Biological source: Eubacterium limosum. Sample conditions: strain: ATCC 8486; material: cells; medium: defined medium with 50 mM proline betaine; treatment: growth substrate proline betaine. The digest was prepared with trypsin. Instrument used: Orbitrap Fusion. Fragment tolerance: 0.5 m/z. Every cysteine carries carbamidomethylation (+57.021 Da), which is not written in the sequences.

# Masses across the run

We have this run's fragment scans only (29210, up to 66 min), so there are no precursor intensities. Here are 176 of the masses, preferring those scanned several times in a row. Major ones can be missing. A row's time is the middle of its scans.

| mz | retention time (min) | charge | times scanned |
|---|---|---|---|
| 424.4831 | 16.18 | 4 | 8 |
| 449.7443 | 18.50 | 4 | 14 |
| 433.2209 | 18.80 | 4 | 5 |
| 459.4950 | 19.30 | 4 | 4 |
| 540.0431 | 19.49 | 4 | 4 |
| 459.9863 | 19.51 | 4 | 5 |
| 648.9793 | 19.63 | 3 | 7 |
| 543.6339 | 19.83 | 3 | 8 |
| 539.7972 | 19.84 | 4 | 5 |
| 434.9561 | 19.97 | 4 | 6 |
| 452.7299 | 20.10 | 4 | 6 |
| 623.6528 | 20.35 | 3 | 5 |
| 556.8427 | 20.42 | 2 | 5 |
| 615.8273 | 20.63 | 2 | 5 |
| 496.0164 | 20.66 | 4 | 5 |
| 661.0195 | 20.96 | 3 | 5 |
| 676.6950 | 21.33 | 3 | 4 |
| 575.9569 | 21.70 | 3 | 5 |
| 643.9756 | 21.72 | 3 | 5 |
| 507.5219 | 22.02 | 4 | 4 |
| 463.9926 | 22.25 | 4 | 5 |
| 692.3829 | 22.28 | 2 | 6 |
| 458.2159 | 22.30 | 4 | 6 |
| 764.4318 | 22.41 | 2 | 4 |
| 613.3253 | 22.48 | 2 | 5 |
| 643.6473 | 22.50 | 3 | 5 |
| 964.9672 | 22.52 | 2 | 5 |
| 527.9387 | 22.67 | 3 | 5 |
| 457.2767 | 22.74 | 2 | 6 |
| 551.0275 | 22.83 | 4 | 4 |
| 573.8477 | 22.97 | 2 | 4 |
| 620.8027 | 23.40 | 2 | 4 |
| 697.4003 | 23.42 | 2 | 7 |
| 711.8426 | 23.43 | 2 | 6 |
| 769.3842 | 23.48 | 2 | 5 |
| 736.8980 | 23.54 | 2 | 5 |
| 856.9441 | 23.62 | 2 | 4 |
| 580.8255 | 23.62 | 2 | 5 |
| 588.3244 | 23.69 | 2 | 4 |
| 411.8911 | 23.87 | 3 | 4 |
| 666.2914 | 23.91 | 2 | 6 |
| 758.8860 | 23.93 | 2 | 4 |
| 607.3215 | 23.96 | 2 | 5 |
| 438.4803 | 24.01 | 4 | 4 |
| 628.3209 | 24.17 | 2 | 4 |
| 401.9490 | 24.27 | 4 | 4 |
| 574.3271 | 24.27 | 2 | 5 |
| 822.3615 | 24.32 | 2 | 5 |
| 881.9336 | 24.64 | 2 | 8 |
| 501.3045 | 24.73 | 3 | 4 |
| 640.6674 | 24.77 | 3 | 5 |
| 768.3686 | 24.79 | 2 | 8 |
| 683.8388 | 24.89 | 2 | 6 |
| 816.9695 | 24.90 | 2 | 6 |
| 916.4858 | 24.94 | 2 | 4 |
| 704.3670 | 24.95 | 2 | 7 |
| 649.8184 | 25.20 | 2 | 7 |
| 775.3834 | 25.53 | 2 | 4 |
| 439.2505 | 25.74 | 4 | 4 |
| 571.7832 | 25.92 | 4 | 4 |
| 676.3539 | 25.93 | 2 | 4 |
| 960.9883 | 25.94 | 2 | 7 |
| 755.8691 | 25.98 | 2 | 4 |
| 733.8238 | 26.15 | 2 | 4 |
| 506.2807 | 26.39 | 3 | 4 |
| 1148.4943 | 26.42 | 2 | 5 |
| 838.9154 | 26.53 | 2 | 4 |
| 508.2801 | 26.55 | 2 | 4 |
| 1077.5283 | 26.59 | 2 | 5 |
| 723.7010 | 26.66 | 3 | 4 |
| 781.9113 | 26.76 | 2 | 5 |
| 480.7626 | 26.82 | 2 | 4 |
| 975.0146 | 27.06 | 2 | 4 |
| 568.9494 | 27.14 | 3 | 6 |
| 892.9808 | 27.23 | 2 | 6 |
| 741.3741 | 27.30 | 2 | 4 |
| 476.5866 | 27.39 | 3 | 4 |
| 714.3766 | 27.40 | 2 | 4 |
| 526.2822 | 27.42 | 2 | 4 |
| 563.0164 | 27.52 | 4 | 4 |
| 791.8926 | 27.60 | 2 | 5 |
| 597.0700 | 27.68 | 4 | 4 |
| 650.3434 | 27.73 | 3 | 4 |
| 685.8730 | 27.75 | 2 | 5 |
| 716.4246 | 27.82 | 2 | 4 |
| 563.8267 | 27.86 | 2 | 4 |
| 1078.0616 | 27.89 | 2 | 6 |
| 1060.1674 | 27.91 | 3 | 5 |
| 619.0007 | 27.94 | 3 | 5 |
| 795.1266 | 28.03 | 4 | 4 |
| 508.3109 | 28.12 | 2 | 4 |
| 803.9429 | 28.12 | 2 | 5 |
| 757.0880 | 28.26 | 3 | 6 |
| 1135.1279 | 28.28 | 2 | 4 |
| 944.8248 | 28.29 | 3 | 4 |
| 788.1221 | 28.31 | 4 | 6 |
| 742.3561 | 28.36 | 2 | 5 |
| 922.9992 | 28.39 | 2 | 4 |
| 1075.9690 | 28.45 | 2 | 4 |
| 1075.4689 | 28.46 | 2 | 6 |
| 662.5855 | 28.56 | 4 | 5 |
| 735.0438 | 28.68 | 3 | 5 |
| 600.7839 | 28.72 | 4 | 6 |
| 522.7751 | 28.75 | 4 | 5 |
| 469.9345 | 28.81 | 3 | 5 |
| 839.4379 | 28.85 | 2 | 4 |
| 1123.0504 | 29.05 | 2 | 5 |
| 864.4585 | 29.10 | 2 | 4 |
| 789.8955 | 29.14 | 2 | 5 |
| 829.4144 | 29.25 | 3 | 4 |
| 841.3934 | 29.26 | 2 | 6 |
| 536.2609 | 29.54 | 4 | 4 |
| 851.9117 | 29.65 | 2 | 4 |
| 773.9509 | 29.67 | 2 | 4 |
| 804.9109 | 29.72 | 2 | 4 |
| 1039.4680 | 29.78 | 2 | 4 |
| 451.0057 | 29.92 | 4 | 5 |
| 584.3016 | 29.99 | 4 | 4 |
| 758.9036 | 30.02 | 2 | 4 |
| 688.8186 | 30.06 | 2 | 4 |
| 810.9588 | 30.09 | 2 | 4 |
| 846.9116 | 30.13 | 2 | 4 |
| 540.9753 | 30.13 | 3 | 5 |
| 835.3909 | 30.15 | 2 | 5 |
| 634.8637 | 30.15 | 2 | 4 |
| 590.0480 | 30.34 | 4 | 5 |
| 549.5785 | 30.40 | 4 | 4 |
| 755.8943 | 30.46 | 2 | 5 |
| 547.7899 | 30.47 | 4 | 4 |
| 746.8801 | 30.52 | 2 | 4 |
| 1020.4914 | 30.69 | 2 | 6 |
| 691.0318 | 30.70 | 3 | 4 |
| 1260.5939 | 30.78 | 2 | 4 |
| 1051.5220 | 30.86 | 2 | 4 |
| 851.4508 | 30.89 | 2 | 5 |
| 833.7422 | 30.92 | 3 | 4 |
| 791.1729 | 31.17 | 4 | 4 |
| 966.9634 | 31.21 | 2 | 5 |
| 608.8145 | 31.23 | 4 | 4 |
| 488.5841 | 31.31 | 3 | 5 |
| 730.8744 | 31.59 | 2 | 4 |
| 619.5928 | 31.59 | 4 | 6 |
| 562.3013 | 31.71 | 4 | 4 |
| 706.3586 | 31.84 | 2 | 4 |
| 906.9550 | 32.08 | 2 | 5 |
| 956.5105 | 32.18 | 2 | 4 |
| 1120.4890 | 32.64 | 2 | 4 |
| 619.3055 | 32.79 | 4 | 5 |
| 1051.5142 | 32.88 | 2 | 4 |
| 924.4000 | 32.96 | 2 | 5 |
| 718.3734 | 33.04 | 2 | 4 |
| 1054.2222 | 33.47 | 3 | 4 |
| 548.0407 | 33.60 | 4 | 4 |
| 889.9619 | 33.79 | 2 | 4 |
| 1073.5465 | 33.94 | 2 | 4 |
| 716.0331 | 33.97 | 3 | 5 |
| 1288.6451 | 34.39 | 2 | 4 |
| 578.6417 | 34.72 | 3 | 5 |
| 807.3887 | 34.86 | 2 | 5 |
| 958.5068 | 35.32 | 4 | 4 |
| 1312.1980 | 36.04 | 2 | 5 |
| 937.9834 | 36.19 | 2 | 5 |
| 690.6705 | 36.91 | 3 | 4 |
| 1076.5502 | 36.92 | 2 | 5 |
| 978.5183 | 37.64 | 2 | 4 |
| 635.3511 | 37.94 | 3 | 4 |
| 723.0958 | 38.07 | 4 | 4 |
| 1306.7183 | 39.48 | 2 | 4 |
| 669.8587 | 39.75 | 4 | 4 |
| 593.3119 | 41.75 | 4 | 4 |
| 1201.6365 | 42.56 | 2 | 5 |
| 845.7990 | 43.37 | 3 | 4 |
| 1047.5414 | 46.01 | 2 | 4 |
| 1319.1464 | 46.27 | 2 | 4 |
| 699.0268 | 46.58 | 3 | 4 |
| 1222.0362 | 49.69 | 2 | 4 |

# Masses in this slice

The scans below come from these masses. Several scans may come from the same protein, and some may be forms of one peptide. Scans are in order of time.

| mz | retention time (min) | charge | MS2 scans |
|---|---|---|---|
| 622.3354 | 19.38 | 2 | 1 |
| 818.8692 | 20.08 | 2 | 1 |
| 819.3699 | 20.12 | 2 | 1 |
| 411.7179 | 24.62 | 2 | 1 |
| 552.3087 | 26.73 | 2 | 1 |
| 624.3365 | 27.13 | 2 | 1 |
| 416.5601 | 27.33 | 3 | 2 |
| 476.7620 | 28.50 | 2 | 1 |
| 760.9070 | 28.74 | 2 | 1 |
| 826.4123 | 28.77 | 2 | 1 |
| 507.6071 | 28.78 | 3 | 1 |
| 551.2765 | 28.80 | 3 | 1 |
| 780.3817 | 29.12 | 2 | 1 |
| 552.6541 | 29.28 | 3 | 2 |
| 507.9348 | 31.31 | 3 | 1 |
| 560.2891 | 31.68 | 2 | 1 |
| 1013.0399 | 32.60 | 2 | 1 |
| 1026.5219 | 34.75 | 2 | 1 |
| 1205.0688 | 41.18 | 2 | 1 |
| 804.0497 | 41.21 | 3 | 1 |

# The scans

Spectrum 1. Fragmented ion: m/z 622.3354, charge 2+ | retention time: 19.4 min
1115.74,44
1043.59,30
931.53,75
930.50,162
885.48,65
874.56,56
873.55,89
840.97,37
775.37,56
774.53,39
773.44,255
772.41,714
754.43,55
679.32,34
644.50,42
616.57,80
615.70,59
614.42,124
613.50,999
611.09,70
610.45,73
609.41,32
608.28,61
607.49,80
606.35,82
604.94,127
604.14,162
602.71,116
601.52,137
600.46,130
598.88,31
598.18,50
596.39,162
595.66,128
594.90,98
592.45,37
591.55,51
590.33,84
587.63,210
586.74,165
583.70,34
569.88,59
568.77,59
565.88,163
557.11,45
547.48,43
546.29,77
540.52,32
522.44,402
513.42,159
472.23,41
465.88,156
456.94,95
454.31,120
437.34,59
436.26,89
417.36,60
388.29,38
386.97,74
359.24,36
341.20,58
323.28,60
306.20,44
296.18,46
Fragment assignments: {"b3-H2O": 296.18, "y3": 417.36, "b5-H2O": 454.31, "y8-H2O++": 456.94, "y8++": 465.88, "b5": 472.23, "y9-H2O++": 513.42, "y9++": 522.44, "y4": 546.29, "y10++": 565.88, "precursor-H2O++": 613.50, "y6-H2O": 754.43, "y6": 772.41, "y6 iso1": 773.44, "y7": 873.55, "y7 iso1": 874.56, "y8": 930.50, "y8 iso1": 931.53, "y9": 1043.59}
Possible peptides: {"LSIGTPEENRK": "99%"}

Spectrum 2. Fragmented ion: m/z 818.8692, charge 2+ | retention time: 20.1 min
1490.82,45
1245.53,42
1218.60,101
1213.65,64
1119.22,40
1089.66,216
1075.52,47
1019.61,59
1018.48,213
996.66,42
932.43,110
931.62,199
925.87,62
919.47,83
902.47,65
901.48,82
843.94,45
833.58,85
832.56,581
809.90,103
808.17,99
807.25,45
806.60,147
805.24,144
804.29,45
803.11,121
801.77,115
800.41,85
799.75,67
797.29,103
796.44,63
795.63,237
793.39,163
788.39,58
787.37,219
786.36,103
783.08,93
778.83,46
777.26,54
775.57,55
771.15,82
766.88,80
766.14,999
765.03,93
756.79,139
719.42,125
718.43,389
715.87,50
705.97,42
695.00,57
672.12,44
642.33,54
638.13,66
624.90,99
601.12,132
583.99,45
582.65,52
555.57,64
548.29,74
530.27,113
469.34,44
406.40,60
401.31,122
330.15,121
Fragment assignments: {"b3-H2O": 330.15, "b4-H2O": 401.31, "y3": 406.40, "b5-H2O": 530.27, "b5": 548.29, "b6-H2O or y11-H2O++": 601.12, "y6": 718.43, "y6 iso1": 719.42, "b8-H2O": 787.37, "b8-H2O iso1": 788.39, "b8": 805.24, "precursor-H2O++": 809.90, "y7": 832.56, "y7 iso1": 833.58, "b9-H2O": 901.48, "b9": 919.47, "y8": 931.62, "y8 iso1": 932.43, "y9": 1018.48, "y9 iso1": 1019.61, "y10": 1089.66, "b12-H2O": 1213.65, "y11": 1218.60}
Possible peptides: {"EM[+15.9949]AAEASVNPNTMQK": "99%"}

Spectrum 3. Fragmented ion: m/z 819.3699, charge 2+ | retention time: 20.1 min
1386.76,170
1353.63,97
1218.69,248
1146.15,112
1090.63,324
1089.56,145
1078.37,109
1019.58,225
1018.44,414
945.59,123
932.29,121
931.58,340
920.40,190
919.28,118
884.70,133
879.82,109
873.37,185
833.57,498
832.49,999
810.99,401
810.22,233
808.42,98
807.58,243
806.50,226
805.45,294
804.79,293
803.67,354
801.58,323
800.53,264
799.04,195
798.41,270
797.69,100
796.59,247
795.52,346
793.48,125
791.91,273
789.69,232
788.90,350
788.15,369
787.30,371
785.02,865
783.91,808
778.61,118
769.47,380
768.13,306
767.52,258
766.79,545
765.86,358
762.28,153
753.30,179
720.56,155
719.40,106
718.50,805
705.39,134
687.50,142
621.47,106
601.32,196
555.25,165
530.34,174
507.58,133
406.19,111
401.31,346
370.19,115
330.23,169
Fragment assignments: {"b3-H2O": 330.23, "b4-H2O": 401.31, "y3": 406.19, "b5-H2O": 530.34, "b6-H2O": 601.32, "y5": 621.47, "y6": 718.50, "y6 iso1": 719.40, "b8": 805.45, "precursor-H2O++": 810.22, "y7": 832.49, "y7 iso1": 833.57, "y8": 931.58, "y9": 1018.44, "y9 iso1": 1019.58, "y10": 1089.56, "y11": 1218.69}
Possible peptides: {"EM[+15.9949]AAEASVNPNTMQK as its M+1 isotope": "99%"}

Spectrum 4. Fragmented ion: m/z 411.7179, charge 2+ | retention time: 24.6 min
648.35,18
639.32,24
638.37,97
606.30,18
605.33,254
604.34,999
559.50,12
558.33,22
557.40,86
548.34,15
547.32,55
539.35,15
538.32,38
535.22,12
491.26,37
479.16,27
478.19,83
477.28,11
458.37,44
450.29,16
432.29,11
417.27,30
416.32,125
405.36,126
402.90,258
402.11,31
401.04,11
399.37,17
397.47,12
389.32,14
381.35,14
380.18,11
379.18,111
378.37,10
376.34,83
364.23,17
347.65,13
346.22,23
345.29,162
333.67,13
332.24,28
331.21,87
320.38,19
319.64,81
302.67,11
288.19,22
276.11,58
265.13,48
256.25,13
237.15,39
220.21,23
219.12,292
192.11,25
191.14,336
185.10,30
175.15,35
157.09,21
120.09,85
Fragment assignments: {"imm. F": 120.09, "y1-H2O": 157.09, "y1": 175.15, "a2": 191.14, "b2": 219.12, "b3": 276.11, "y2": 288.19, "y3": 345.29, "y7++": 376.34, "a4": 379.18, "precursor-H2O++": 402.90, "y4": 416.32, "y4 iso1": 417.27, "b5": 478.19, "b5 iso1": 479.16, "y5": 547.32, "y5 iso1": 548.34, "y6": 604.34, "y6 iso1": 605.33}
Possible peptides: {"AFGMAGIR": "99%"}

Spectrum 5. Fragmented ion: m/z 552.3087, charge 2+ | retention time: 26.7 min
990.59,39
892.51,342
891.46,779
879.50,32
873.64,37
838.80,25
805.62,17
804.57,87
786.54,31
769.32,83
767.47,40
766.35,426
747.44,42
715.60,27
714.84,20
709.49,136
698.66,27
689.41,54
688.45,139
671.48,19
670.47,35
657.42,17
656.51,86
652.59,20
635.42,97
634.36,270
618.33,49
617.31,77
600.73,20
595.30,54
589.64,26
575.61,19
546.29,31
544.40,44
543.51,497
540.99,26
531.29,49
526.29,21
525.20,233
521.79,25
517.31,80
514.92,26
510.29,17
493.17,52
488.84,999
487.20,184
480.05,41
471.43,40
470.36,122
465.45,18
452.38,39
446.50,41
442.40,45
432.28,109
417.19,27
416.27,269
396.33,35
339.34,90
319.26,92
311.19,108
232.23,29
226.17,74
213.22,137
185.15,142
Fragment assignments: {"a2": 185.15, "b2": 213.22, "y3": 319.26, "b4-H2O": 339.34, "y4": 416.27, "y4 iso1": 417.19, "b5-H2O": 452.38, "b5": 470.36, "b5 iso1": 471.43, "y5": 487.20, "precursor-H2O++": 543.51, "y6": 634.36, "y6 iso1": 635.42, "b7-H2O": 670.47, "b7-H2O iso1": 671.48, "b7": 688.45, "b7 iso1": 689.41, "y7": 747.44, "y8-H2O": 786.54, "y8": 804.57, "y8 iso1": 805.62, "y9": 891.46, "y9 iso1": 892.51, "y10": 990.59}
Possible peptides: {"IVSGLFAPGDK": "99%"}

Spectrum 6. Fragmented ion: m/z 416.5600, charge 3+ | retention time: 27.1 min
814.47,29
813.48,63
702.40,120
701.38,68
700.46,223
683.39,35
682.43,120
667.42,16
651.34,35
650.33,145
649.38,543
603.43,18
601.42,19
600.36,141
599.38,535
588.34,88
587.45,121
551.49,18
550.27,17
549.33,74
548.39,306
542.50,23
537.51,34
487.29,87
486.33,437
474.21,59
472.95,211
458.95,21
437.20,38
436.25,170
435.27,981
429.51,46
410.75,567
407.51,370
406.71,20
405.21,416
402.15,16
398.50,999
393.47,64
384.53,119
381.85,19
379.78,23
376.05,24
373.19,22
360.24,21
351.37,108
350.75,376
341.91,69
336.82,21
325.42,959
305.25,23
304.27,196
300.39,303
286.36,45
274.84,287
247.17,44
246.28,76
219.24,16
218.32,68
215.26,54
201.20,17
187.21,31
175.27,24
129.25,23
Fragment assignments: {"y1": 175.27, "b3++": 187.21, "y3++": 218.32, "y4++": 274.84, "b5++": 300.39, "y2": 304.27, "y5++": 325.42, "b6++": 350.75, "b3": 373.19, "b7-H2O++": 398.50, "b7++": 407.51, "precursor-H2O+++": 410.75, "y3": 435.27, "y3 iso1": 436.25, "b8++": 472.95, "b4": 486.33, "b4 iso1": 487.29, "b9++": 537.51, "y4": 548.39, "y4 iso1": 549.33, "b5": 599.38, "b5 iso1": 600.36, "y5": 649.38, "y5 iso1": 650.33, "b6-H2O": 682.43, "b6": 700.46, "b6 iso1": 701.38, "b7": 813.48, "b7 iso1": 814.47}
Possible peptides: {"KEDIITLMER": "99%"}

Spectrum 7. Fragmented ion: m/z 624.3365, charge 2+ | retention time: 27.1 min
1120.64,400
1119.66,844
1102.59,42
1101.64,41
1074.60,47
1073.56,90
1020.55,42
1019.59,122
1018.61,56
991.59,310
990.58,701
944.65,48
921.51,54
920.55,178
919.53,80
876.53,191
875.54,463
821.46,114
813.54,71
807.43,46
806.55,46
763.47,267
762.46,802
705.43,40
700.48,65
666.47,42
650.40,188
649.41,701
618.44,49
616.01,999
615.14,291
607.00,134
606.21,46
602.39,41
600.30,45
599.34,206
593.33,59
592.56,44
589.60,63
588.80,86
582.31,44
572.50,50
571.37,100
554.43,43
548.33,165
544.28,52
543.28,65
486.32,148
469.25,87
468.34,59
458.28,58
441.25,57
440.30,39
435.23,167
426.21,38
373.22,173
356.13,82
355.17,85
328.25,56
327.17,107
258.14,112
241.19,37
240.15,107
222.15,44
The same neutral mass as scan 6, in a different charge state and at about the same time. Shared peaks include that scan's b3, b4, b5, b6, b7, y3, y4 and y5.
Fragment assignments: {"b2-H2O": 240.15, "b2": 258.14, "b3-H2O": 355.17, "b3": 373.22, "y3": 435.23, "a4": 458.28, "b4-H2O": 468.34, "b4-NH3": 469.25, "b4": 486.32, "y4": 548.33, "a5": 571.37, "b5-NH3": 582.31, "b5": 599.34, "b5 iso1": 600.30, "precursor-H2O++": 615.14, "y5": 649.41, "y5 iso1": 650.40, "b6": 700.48, "y6": 762.46, "y6 iso1": 763.47, "b7": 813.54, "y7": 875.54, "y7 iso1": 876.53, "b8": 944.65, "y8": 990.58, "y8 iso1": 991.59, "b9": 1073.56, "b9 iso1": 1074.60, "y9-H2O": 1101.64, "y9-NH3": 1102.59, "y9": 1119.66, "y9 iso1": 1120.64}
Possible peptides: {"KEDIITLMER": "99%"}

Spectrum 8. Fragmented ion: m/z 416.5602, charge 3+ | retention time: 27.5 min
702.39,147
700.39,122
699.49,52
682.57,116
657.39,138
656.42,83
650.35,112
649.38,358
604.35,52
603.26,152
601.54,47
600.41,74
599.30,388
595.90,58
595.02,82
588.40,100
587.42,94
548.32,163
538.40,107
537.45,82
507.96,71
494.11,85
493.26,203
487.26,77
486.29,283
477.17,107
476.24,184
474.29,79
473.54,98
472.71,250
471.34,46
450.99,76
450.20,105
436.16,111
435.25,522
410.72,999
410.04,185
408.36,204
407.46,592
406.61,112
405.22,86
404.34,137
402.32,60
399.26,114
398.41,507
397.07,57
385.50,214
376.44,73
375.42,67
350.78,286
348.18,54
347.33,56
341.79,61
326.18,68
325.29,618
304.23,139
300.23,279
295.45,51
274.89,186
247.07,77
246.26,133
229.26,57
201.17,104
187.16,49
The same neutral mass as scan 7, at another charge and at about the same time. Recurring here: that scan's b4, b5, b6, y3, y4 and y5.
Fragment assignments: {"b3++": 187.16, "b5++": 300.23, "y2": 304.23, "y5++": 325.29, "b6++": 350.78, "b7-H2O++": 398.41, "b7++": 407.46, "precursor-H2O+++": 410.72, "y3": 435.25, "y3 iso1": 436.16, "b8++": 472.71, "b4": 486.29, "b4 iso1": 487.26, "b9++": 537.45, "y4": 548.32, "b5": 599.30, "b5 iso1": 600.41, "y5": 649.38, "y5 iso1": 650.35, "b6": 700.39}
Possible peptides: {"KEDIITLMER": "99%"}

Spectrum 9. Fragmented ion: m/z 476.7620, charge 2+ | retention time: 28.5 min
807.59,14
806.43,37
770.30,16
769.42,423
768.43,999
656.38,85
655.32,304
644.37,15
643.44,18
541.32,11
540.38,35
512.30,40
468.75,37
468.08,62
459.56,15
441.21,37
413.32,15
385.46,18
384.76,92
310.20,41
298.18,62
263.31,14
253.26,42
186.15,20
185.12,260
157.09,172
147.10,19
Fragment assignments: {"y1": 147.10, "a2": 157.09, "b2": 185.12, "b3": 298.18, "y2": 310.20, "y6++": 384.76, "y3": 441.21, "b5": 512.30, "y4": 540.38, "y4 iso1": 541.32, "y5": 655.32, "y5 iso1": 656.38, "y6": 768.43, "y6 iso1": 769.42, "b7": 806.43, "b7 iso1": 807.59}
Possible peptides: {"ALIDVMYK": "99%"}

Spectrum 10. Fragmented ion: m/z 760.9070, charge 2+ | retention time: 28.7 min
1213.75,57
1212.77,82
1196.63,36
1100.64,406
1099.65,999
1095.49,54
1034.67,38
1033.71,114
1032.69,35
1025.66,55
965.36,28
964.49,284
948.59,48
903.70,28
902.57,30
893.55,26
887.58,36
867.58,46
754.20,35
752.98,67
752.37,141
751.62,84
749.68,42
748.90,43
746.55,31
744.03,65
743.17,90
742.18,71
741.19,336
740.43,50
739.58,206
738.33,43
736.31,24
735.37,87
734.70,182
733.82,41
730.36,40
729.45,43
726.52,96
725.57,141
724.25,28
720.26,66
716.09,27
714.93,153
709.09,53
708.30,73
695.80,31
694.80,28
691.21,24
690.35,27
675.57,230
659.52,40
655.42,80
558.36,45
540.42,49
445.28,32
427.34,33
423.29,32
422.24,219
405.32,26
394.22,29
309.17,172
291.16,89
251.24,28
Fragment assignments: {"b3-H2O": 291.16, "b3": 309.17, "a4": 394.22, "b4-NH3": 405.32, "b4": 422.24, "b4 iso1": 423.29, "y7": 659.52, "y13++": 675.57, "y9": 887.58, "b9-NH3": 902.57, "b10": 1032.69, "y11": 1099.65, "y11 iso1": 1100.64, "y12": 1212.77, "y12 iso1": 1213.75}
Possible peptides: {"NGHIPDVEGIISAAK": "99%"}

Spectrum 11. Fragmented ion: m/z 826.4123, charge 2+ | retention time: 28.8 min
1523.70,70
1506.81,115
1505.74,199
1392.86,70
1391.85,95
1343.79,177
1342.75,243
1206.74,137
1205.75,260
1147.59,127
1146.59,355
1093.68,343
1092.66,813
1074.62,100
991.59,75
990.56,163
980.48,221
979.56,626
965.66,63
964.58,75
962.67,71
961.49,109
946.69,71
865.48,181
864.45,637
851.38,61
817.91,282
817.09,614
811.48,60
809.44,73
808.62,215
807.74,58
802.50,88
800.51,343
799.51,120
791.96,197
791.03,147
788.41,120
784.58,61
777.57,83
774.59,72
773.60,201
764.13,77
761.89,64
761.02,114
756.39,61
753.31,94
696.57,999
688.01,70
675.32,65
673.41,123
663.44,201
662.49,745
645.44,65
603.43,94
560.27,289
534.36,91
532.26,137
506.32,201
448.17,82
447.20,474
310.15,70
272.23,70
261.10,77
Fragment assignments: {"b2": 261.10, "y2": 310.15, "b3": 447.20, "b3 iso1": 448.17, "y4": 506.32, "a4": 532.26, "b4": 560.27, "y10++": 603.43, "y5": 662.49, "y5 iso1": 663.44, "b5": 673.41, "y11++": 696.57, "y12++": 761.02, "y6": 777.57, "b6": 788.41, "precursor-H2O++": 817.09, "y7": 864.45, "y7 iso1": 865.48, "y8-H2O": 961.49, "y8-H2O iso1": 962.67, "y8": 979.56, "y8 iso1": 980.48, "b8": 990.56, "b8 iso1": 991.59, "y9-H2O": 1074.62, "y9": 1092.66, "y9 iso1": 1093.68, "b9": 1146.59, "b9 iso1": 1147.59, "y10": 1205.75, "y10 iso1": 1206.74, "b11": 1342.75, "b11 iso1": 1343.79, "y11": 1391.85, "y11 iso1": 1392.86, "b12": 1505.74, "b12 iso1": 1506.81}
Possible peptides: {"MEWIIDSDRPVYK": "99%"}

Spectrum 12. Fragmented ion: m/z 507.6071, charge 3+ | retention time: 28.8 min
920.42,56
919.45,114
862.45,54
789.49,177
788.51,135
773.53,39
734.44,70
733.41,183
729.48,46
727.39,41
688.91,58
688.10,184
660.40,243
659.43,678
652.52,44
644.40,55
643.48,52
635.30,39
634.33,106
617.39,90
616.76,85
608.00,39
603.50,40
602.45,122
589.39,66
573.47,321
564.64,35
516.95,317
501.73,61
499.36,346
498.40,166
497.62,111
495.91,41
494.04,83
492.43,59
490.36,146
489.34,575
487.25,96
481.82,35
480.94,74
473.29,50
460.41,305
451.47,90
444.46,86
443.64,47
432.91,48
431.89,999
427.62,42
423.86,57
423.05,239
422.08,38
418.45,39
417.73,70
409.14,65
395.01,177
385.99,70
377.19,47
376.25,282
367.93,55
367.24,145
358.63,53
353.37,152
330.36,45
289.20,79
Fragment assignments: {"y3": 289.20, "y7++": 330.36, "b7++": 367.24, "y4": 376.25, "y4 iso1": 377.19, "y8++": 395.01, "b8++": 431.89, "y9++": 444.46, "b9-H2O++": 451.47, "b9++": 460.41, "y5": 489.34, "y5 iso1": 490.36, "b10++": 516.95, "b11++": 573.47, "y6": 602.45, "y6 iso1": 603.50, "b12++": 616.76, "b6": 634.33, "b6 iso1": 635.30, "b13++": 652.52, "y7": 659.43, "y7 iso1": 660.40, "b14++": 688.10, "b7": 733.41, "b7 iso1": 734.44, "y8": 788.51, "b8": 862.45, "b9": 919.45, "b9 iso1": 920.42}
Possible peptides: {"NGHIPDVEGIISAAK": "99%"}

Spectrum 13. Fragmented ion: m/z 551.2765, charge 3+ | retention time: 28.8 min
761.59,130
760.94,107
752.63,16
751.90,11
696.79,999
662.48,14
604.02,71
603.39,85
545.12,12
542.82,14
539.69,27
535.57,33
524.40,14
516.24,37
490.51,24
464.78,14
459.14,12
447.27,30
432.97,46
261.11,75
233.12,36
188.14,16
The same neutral mass as scan 11, in a different charge state and at about the same time. The peaks in common include scan 11's b2, b3, y10++, y11++ and y12++.
Fragment assignments: {"a2": 233.12, "b2": 261.11, "y7++": 432.97, "b3": 447.27, "y8++": 490.51, "y10++": 603.39, "y11++": 696.79, "y12++": 760.94}
Possible peptides: {"MEWIIDSDRPVYK": "99%"}

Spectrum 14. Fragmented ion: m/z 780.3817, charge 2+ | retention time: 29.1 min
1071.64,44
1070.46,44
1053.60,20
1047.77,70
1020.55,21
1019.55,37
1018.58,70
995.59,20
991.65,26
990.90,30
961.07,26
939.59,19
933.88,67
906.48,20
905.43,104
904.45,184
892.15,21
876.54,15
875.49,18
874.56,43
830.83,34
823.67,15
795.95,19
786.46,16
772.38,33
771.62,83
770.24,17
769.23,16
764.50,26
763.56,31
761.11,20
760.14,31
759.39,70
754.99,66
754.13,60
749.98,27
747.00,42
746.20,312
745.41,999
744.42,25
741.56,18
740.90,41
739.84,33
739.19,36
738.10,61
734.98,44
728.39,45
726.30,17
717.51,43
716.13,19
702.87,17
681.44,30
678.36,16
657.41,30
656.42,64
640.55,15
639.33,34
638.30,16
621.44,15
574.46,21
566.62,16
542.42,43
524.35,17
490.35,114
Fragment assignments: {"y4": 490.35, "b5": 542.42, "b6-NH3": 639.33, "b6": 656.42, "b6 iso1": 657.41, "precursor-H2O++": 771.62, "y8": 904.45, "y8 iso1": 905.43, "y9": 1018.58, "y9 iso1": 1019.55, "b10-NH3": 1053.60}
Possible peptides: {"VLDTLNPEGMPSMR": "90%"}

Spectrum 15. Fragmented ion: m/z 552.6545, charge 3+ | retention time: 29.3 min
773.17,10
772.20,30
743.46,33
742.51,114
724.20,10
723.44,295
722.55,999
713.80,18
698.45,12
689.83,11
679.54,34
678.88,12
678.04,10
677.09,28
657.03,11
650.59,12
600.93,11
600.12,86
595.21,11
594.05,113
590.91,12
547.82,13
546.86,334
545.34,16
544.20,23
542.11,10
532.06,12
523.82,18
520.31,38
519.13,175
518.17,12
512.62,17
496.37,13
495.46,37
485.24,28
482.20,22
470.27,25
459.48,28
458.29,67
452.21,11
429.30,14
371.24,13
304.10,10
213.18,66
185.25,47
Fragment assignments: {"a2": 185.25, "b2": 213.18, "y4": 458.29, "y4 iso1": 459.48, "b5": 470.27, "y14+++": 482.20, "precursor-H2O+++": 546.86, "y11++": 594.05, "b12++": 600.12, "y14++": 722.55, "y15++": 772.20}
Possible peptides: {"IVSGLFAPGDKLPSVR": "99%"}

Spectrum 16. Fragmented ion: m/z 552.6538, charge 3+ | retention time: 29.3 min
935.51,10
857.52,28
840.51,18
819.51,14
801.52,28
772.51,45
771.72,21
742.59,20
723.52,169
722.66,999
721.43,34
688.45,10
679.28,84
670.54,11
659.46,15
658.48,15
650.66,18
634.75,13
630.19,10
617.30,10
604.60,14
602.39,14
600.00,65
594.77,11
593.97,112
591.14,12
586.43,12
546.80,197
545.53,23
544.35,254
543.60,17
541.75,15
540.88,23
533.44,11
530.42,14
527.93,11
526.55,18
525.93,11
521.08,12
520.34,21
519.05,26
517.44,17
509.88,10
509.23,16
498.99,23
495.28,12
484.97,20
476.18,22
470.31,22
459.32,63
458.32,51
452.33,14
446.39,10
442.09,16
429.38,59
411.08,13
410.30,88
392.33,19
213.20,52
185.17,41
The same precursor as scan 15 and at about the same time. Shared peaks include scan 15's b2, b5, b12++, y4, y11++ and y14++.
Fragment assignments: {"a2": 185.17, "b2": 213.20, "y4": 458.32, "b5": 470.31, "y9++": 484.97, "y10++": 520.34, "precursor-H2O+++": 546.80, "y11++": 593.97, "b12++": 600.00, "y13++": 679.28, "y14++": 722.66}
Possible peptides: {"IVSGLFAPGDKLPSVR": "99%"}

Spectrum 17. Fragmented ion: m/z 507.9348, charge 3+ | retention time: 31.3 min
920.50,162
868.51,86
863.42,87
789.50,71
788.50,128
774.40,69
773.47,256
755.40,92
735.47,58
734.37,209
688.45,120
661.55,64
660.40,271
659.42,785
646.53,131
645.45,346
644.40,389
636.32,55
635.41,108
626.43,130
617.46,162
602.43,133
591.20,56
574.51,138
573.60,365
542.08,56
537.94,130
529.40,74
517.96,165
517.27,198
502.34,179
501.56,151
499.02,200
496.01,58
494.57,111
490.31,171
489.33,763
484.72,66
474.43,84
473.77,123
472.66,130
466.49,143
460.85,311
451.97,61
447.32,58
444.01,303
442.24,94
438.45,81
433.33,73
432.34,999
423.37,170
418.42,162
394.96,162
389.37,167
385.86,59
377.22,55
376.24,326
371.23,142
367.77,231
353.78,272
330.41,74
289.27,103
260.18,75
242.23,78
Against scan 12, this peptide measures about 0.98 Da heavier. Shared peaks include that scan's y4, y5, y6, y7, y7++, y8, y8++ and y9++.
Fragment assignments: {"y3": 289.27, "y7++": 330.41, "b7++": 367.77, "y4": 376.24, "y4 iso1": 377.22, "y8-H2O++": 385.86, "y8++": 394.96, "b8-H2O++ or b4": 423.37, "b8++": 432.34, "y9++": 444.01, "b9++": 460.85, "y5": 489.33, "y5 iso1": 490.31, "b10++": 517.27, "b11++": 573.60, "y6": 602.43, "b12++": 617.46, "b6": 635.41, "b6 iso1": 636.32, "y7": 659.42, "y7 iso1": 660.40, "b14++": 688.45, "b7": 734.37, "b7 iso1": 735.47, "y8": 788.50, "y8 iso1": 789.50, "b8": 863.42, "b9": 920.50}
Possible peptides: {"N[+0.9840]GHIPDVEGIISAAK": "95%"}

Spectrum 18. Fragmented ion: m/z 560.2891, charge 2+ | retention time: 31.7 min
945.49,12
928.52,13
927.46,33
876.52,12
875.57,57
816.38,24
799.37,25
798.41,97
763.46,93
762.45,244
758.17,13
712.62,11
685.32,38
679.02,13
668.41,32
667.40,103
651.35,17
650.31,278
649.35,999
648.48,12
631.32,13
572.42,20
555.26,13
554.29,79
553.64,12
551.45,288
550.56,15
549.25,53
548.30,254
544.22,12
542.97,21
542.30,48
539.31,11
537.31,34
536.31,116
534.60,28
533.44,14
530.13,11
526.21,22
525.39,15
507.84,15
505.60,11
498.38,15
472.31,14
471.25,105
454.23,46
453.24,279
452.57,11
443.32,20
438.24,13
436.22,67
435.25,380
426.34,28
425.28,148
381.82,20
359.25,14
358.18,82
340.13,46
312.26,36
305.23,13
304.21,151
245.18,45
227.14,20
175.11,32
Relative to scan 6, the neutral mass is about 128.09 Da lighter. Shared peaks include that scan's y1, y2, y3, y4 and y5. Shifted by that mass: that scan's b3 to 245.18 (b2 here), b4 to 358.18 (b3 here), b5 to 471.25 (b4 here), b7 to 685.32 (b6 here).
Fragment assignments: {"y1": 175.11, "b2": 245.18, "y2": 304.21, "b3-H2O": 340.13, "b3": 358.18, "b3 iso1": 359.25, "y6++": 381.82, "y3": 435.25, "y3 iso1": 436.22, "b4-H2O": 453.24, "b4-H2O iso1": 454.23, "b4": 471.25, "b4 iso1": 472.31, "y4": 548.30, "y4 iso1": 549.25, "precursor-H2O++": 551.45, "b5-H2O": 554.29, "b5-H2O iso1": 555.26, "y5": 649.35, "y5 iso1": 650.31, "b6-H2O": 667.40, "b6": 685.32, "y6": 762.45, "y6 iso1": 763.46, "b7-H2O": 798.41, "b7-H2O iso1": 799.37, "b7": 816.38, "y7": 875.57, "y7 iso1": 876.52, "b8-H2O": 927.46, "b8-H2O iso1": 928.52}
Possible peptides: {"EDIITLMER": "99%"}

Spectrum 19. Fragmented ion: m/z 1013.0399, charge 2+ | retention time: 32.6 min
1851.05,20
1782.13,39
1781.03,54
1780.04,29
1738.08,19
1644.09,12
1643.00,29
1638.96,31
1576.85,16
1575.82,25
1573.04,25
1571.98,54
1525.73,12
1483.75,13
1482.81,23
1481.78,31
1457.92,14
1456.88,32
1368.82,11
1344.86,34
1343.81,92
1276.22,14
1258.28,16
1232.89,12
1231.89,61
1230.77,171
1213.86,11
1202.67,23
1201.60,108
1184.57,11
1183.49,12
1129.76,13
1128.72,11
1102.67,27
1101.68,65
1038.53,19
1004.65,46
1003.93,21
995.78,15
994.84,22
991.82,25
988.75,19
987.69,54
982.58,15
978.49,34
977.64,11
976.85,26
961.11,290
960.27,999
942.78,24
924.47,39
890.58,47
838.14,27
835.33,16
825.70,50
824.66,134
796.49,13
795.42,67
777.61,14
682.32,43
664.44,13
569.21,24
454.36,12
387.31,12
Fragment assignments: {"y3": 387.31, "b6": 569.21, "b7": 682.32, "b8": 795.42, "b8 iso1": 796.49, "y7": 824.66, "y7 iso1": 825.70, "y15++": 890.58, "b9": 924.47, "y8": 987.69, "y8 iso1": 988.75, "b10": 1038.53, "y9": 1101.68, "y9 iso1": 1102.67, "b11": 1201.60, "b11 iso1": 1202.67, "y10": 1230.77, "y10 iso1": 1231.89, "y11": 1343.81, "y11 iso1": 1344.86, "y12": 1456.88, "y12 iso1": 1457.92, "y13": 1571.98, "y13 iso1": 1573.04, "b15": 1638.96, "y14": 1643.00, "y14 iso1": 1644.09, "y15": 1780.04, "b17": 1851.05}
Possible peptides: {"GSTHADLIENYPNLLVLR": "99%"}

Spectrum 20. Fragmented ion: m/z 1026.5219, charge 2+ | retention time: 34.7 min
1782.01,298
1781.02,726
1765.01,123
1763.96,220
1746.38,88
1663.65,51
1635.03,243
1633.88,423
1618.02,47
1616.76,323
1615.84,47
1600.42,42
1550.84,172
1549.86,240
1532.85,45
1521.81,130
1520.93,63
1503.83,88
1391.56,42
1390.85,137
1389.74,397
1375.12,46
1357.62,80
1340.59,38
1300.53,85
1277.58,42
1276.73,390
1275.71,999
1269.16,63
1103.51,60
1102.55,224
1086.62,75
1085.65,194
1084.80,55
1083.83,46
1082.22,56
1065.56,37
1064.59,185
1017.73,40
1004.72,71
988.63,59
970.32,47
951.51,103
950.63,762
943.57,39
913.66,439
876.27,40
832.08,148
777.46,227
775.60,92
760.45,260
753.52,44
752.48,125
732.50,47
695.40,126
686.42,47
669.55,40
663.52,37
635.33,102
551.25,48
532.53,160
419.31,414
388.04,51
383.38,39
Fragment assignments: {"y3": 419.31, "y4": 532.53, "a5": 635.33, "b5": 663.52, "y12-H2O++": 686.42, "y5": 695.40, "y6": 752.48, "y6 iso1": 753.52, "b6-NH3": 760.45, "y13++": 775.60, "b6": 777.46, "y14++": 832.08, "y15++": 913.66, "y8": 950.63, "y8 iso1": 951.51, "b8": 988.63, "precursor-H2O++": 1017.73, "y9": 1064.59, "y9 iso1": 1065.56, "b9-NH3": 1085.65, "b9-NH3 iso1": 1086.62, "b9": 1102.55, "b9 iso1": 1103.51, "y11": 1275.71, "y11 iso1": 1276.73, "b12-NH3": 1340.59, "b12": 1357.62, "y12": 1389.74, "y12 iso1": 1390.85, "b13-NH3": 1503.83, "b13": 1520.93, "y13-NH3": 1532.85, "y13": 1549.86, "y13 iso1": 1550.84, "b14-H2O": 1615.84, "b14-NH3": 1616.76, "b14": 1633.88, "b14 iso1": 1635.03, "b15-NH3": 1763.96, "b15-NH3 iso1": 1765.01, "b15": 1781.02, "b15 iso1": 1782.01}
Possible peptides: {"LIYLCNPNNPTGYLFPR": "99%"}

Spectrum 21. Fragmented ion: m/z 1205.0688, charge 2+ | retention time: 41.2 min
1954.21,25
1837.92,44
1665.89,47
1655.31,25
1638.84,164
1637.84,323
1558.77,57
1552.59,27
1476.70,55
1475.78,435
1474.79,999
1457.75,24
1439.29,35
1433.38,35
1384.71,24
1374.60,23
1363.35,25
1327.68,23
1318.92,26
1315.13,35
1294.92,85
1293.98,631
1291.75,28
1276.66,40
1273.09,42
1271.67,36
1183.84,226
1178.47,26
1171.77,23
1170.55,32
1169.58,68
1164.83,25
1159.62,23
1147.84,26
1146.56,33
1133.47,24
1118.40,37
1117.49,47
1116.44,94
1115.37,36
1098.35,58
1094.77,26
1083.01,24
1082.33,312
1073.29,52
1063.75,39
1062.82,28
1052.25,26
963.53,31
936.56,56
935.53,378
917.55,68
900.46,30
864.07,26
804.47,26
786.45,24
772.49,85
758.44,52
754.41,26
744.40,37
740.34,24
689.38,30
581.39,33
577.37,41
Fragment assignments: {"y5": 581.39, "y12++": 689.38, "b7-H2O": 754.41, "b7": 772.49, "b8-H2O": 917.55, "b8": 935.53, "b8 iso1": 936.56, "y19++": 1082.33, "b10": 1133.47, "y11": 1276.66, "b12": 1291.75, "y13-NH3": 1457.75, "y13": 1474.79, "y13 iso1": 1475.78, "y14": 1637.84, "y14 iso1": 1638.84, "b15": 1665.89, "y16": 1837.92}
Possible peptides: {"DMPLDSLYPTASNFIYFETGK": "99%"}

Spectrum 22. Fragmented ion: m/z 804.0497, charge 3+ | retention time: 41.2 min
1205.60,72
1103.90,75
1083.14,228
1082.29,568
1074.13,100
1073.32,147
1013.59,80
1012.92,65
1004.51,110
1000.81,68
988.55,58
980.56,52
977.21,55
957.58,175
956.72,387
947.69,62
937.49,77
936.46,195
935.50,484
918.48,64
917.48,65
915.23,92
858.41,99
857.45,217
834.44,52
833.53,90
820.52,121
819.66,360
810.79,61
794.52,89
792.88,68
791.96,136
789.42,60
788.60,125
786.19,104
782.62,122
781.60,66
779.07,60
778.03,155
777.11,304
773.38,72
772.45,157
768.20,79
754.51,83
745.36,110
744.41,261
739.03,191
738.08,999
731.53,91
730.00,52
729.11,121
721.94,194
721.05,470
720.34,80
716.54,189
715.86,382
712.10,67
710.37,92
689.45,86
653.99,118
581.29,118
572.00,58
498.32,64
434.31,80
Fragment assignments: {"y4": 434.31, "y5": 581.29, "y12++": 689.45, "y13-H2O++": 729.11, "y13++": 738.08, "y6": 744.41, "y6 iso1": 745.36, "b7": 772.45, "b7 iso1": 773.38, "b14++": 777.11, "y14++": 819.66, "b15++": 833.53, "y7": 857.45, "y7 iso1": 858.41, "b16++": 915.23, "b8-H2O": 917.48, "b8": 935.50, "b8 iso1": 936.46, "y17++": 977.21, "b17++": 988.55, "y8": 1004.51, "y19-H2O++": 1073.32, "y19++": 1082.29, "y10": 1205.60}
Possible peptides: {"DMPLDSLYPTASNFIYFETGK as its M+1 isotope": "99%"}

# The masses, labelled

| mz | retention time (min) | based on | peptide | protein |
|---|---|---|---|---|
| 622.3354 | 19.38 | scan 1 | LSIGTPEENRK | hisC |
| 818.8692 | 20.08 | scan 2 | EM[+15.9949]AAEASVNPNTMQK | GntR family transcriptional regulator (A0AAC9QR96) |
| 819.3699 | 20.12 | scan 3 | EM[+15.9949]AAEASVNPNTMQK as its M+1 isotope | GntR family transcriptional regulator (A0AAC9QR96) |
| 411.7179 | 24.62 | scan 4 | AFGMAGIR | hisC |
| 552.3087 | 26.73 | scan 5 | IVSGLFAPGDK | GntR family transcriptional regulator (A0AAC9QR96) |
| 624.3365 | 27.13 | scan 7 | KEDIITLMER | GntR family transcriptional regulator (A0AAC9QR96) |
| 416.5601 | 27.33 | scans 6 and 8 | KEDIITLMER | GntR family transcriptional regulator (A0AAC9QR96) |
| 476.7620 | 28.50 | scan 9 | ALIDVMYK | hisC |
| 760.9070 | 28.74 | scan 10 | NGHIPDVEGIISAAK | hisC |
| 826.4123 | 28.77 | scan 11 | MEWIIDSDRPVYK | GntR family transcriptional regulator (A0AAC9QR96) |
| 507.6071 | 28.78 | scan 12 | NGHIPDVEGIISAAK | hisC |
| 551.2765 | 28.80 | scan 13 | MEWIIDSDRPVYK | GntR family transcriptional regulator (A0AAC9QR96) |
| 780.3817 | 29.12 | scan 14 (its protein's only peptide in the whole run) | VLDTLNPEGMPSMR | 2-dehydropantoate 2-reductase (A0ABT5UQP1) (rests on one peptide) |
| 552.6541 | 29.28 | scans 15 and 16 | IVSGLFAPGDKLPSVR | GntR family transcriptional regulator (A0AAC9QR96) |
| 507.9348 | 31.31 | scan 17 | N[+0.9840]GHIPDVEGIISAAK | hisC |
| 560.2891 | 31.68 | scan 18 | EDIITLMER | GntR family transcriptional regulator (A0AAC9QR96) |
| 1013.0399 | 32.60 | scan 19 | GSTHADLIENYPNLLVLR | hisC |
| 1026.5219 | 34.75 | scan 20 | LIYLCNPNNPTGYLFPR | hisC |
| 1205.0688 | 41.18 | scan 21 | DMPLDSLYPTASNFIYFETGK | hisC |
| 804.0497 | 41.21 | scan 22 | DMPLDSLYPTASNFIYFETGK as its M+1 isotope | hisC |

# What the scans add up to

- Scans 1, 4, 9, 10, 12, 17, 19, 20, 21 and 22: 7 peptides of Histidinol-phosphate aminotransferase (hisC, A0ABT5USQ0). These scans cover residues 130-144, 150-166, 191-208, 213-220, 229-236, 281-301 and 331-341 of its 350 residues.
- Scans 2, 3, 5, 6, 7, 8, 11, 13, 15, 16 and 18: 6 peptides of GntR family transcriptional regulator (B2M23_01445, A0AAC9QR96). These scans cover residues 1-13, 23-53 and 107-116 of its 122 residues.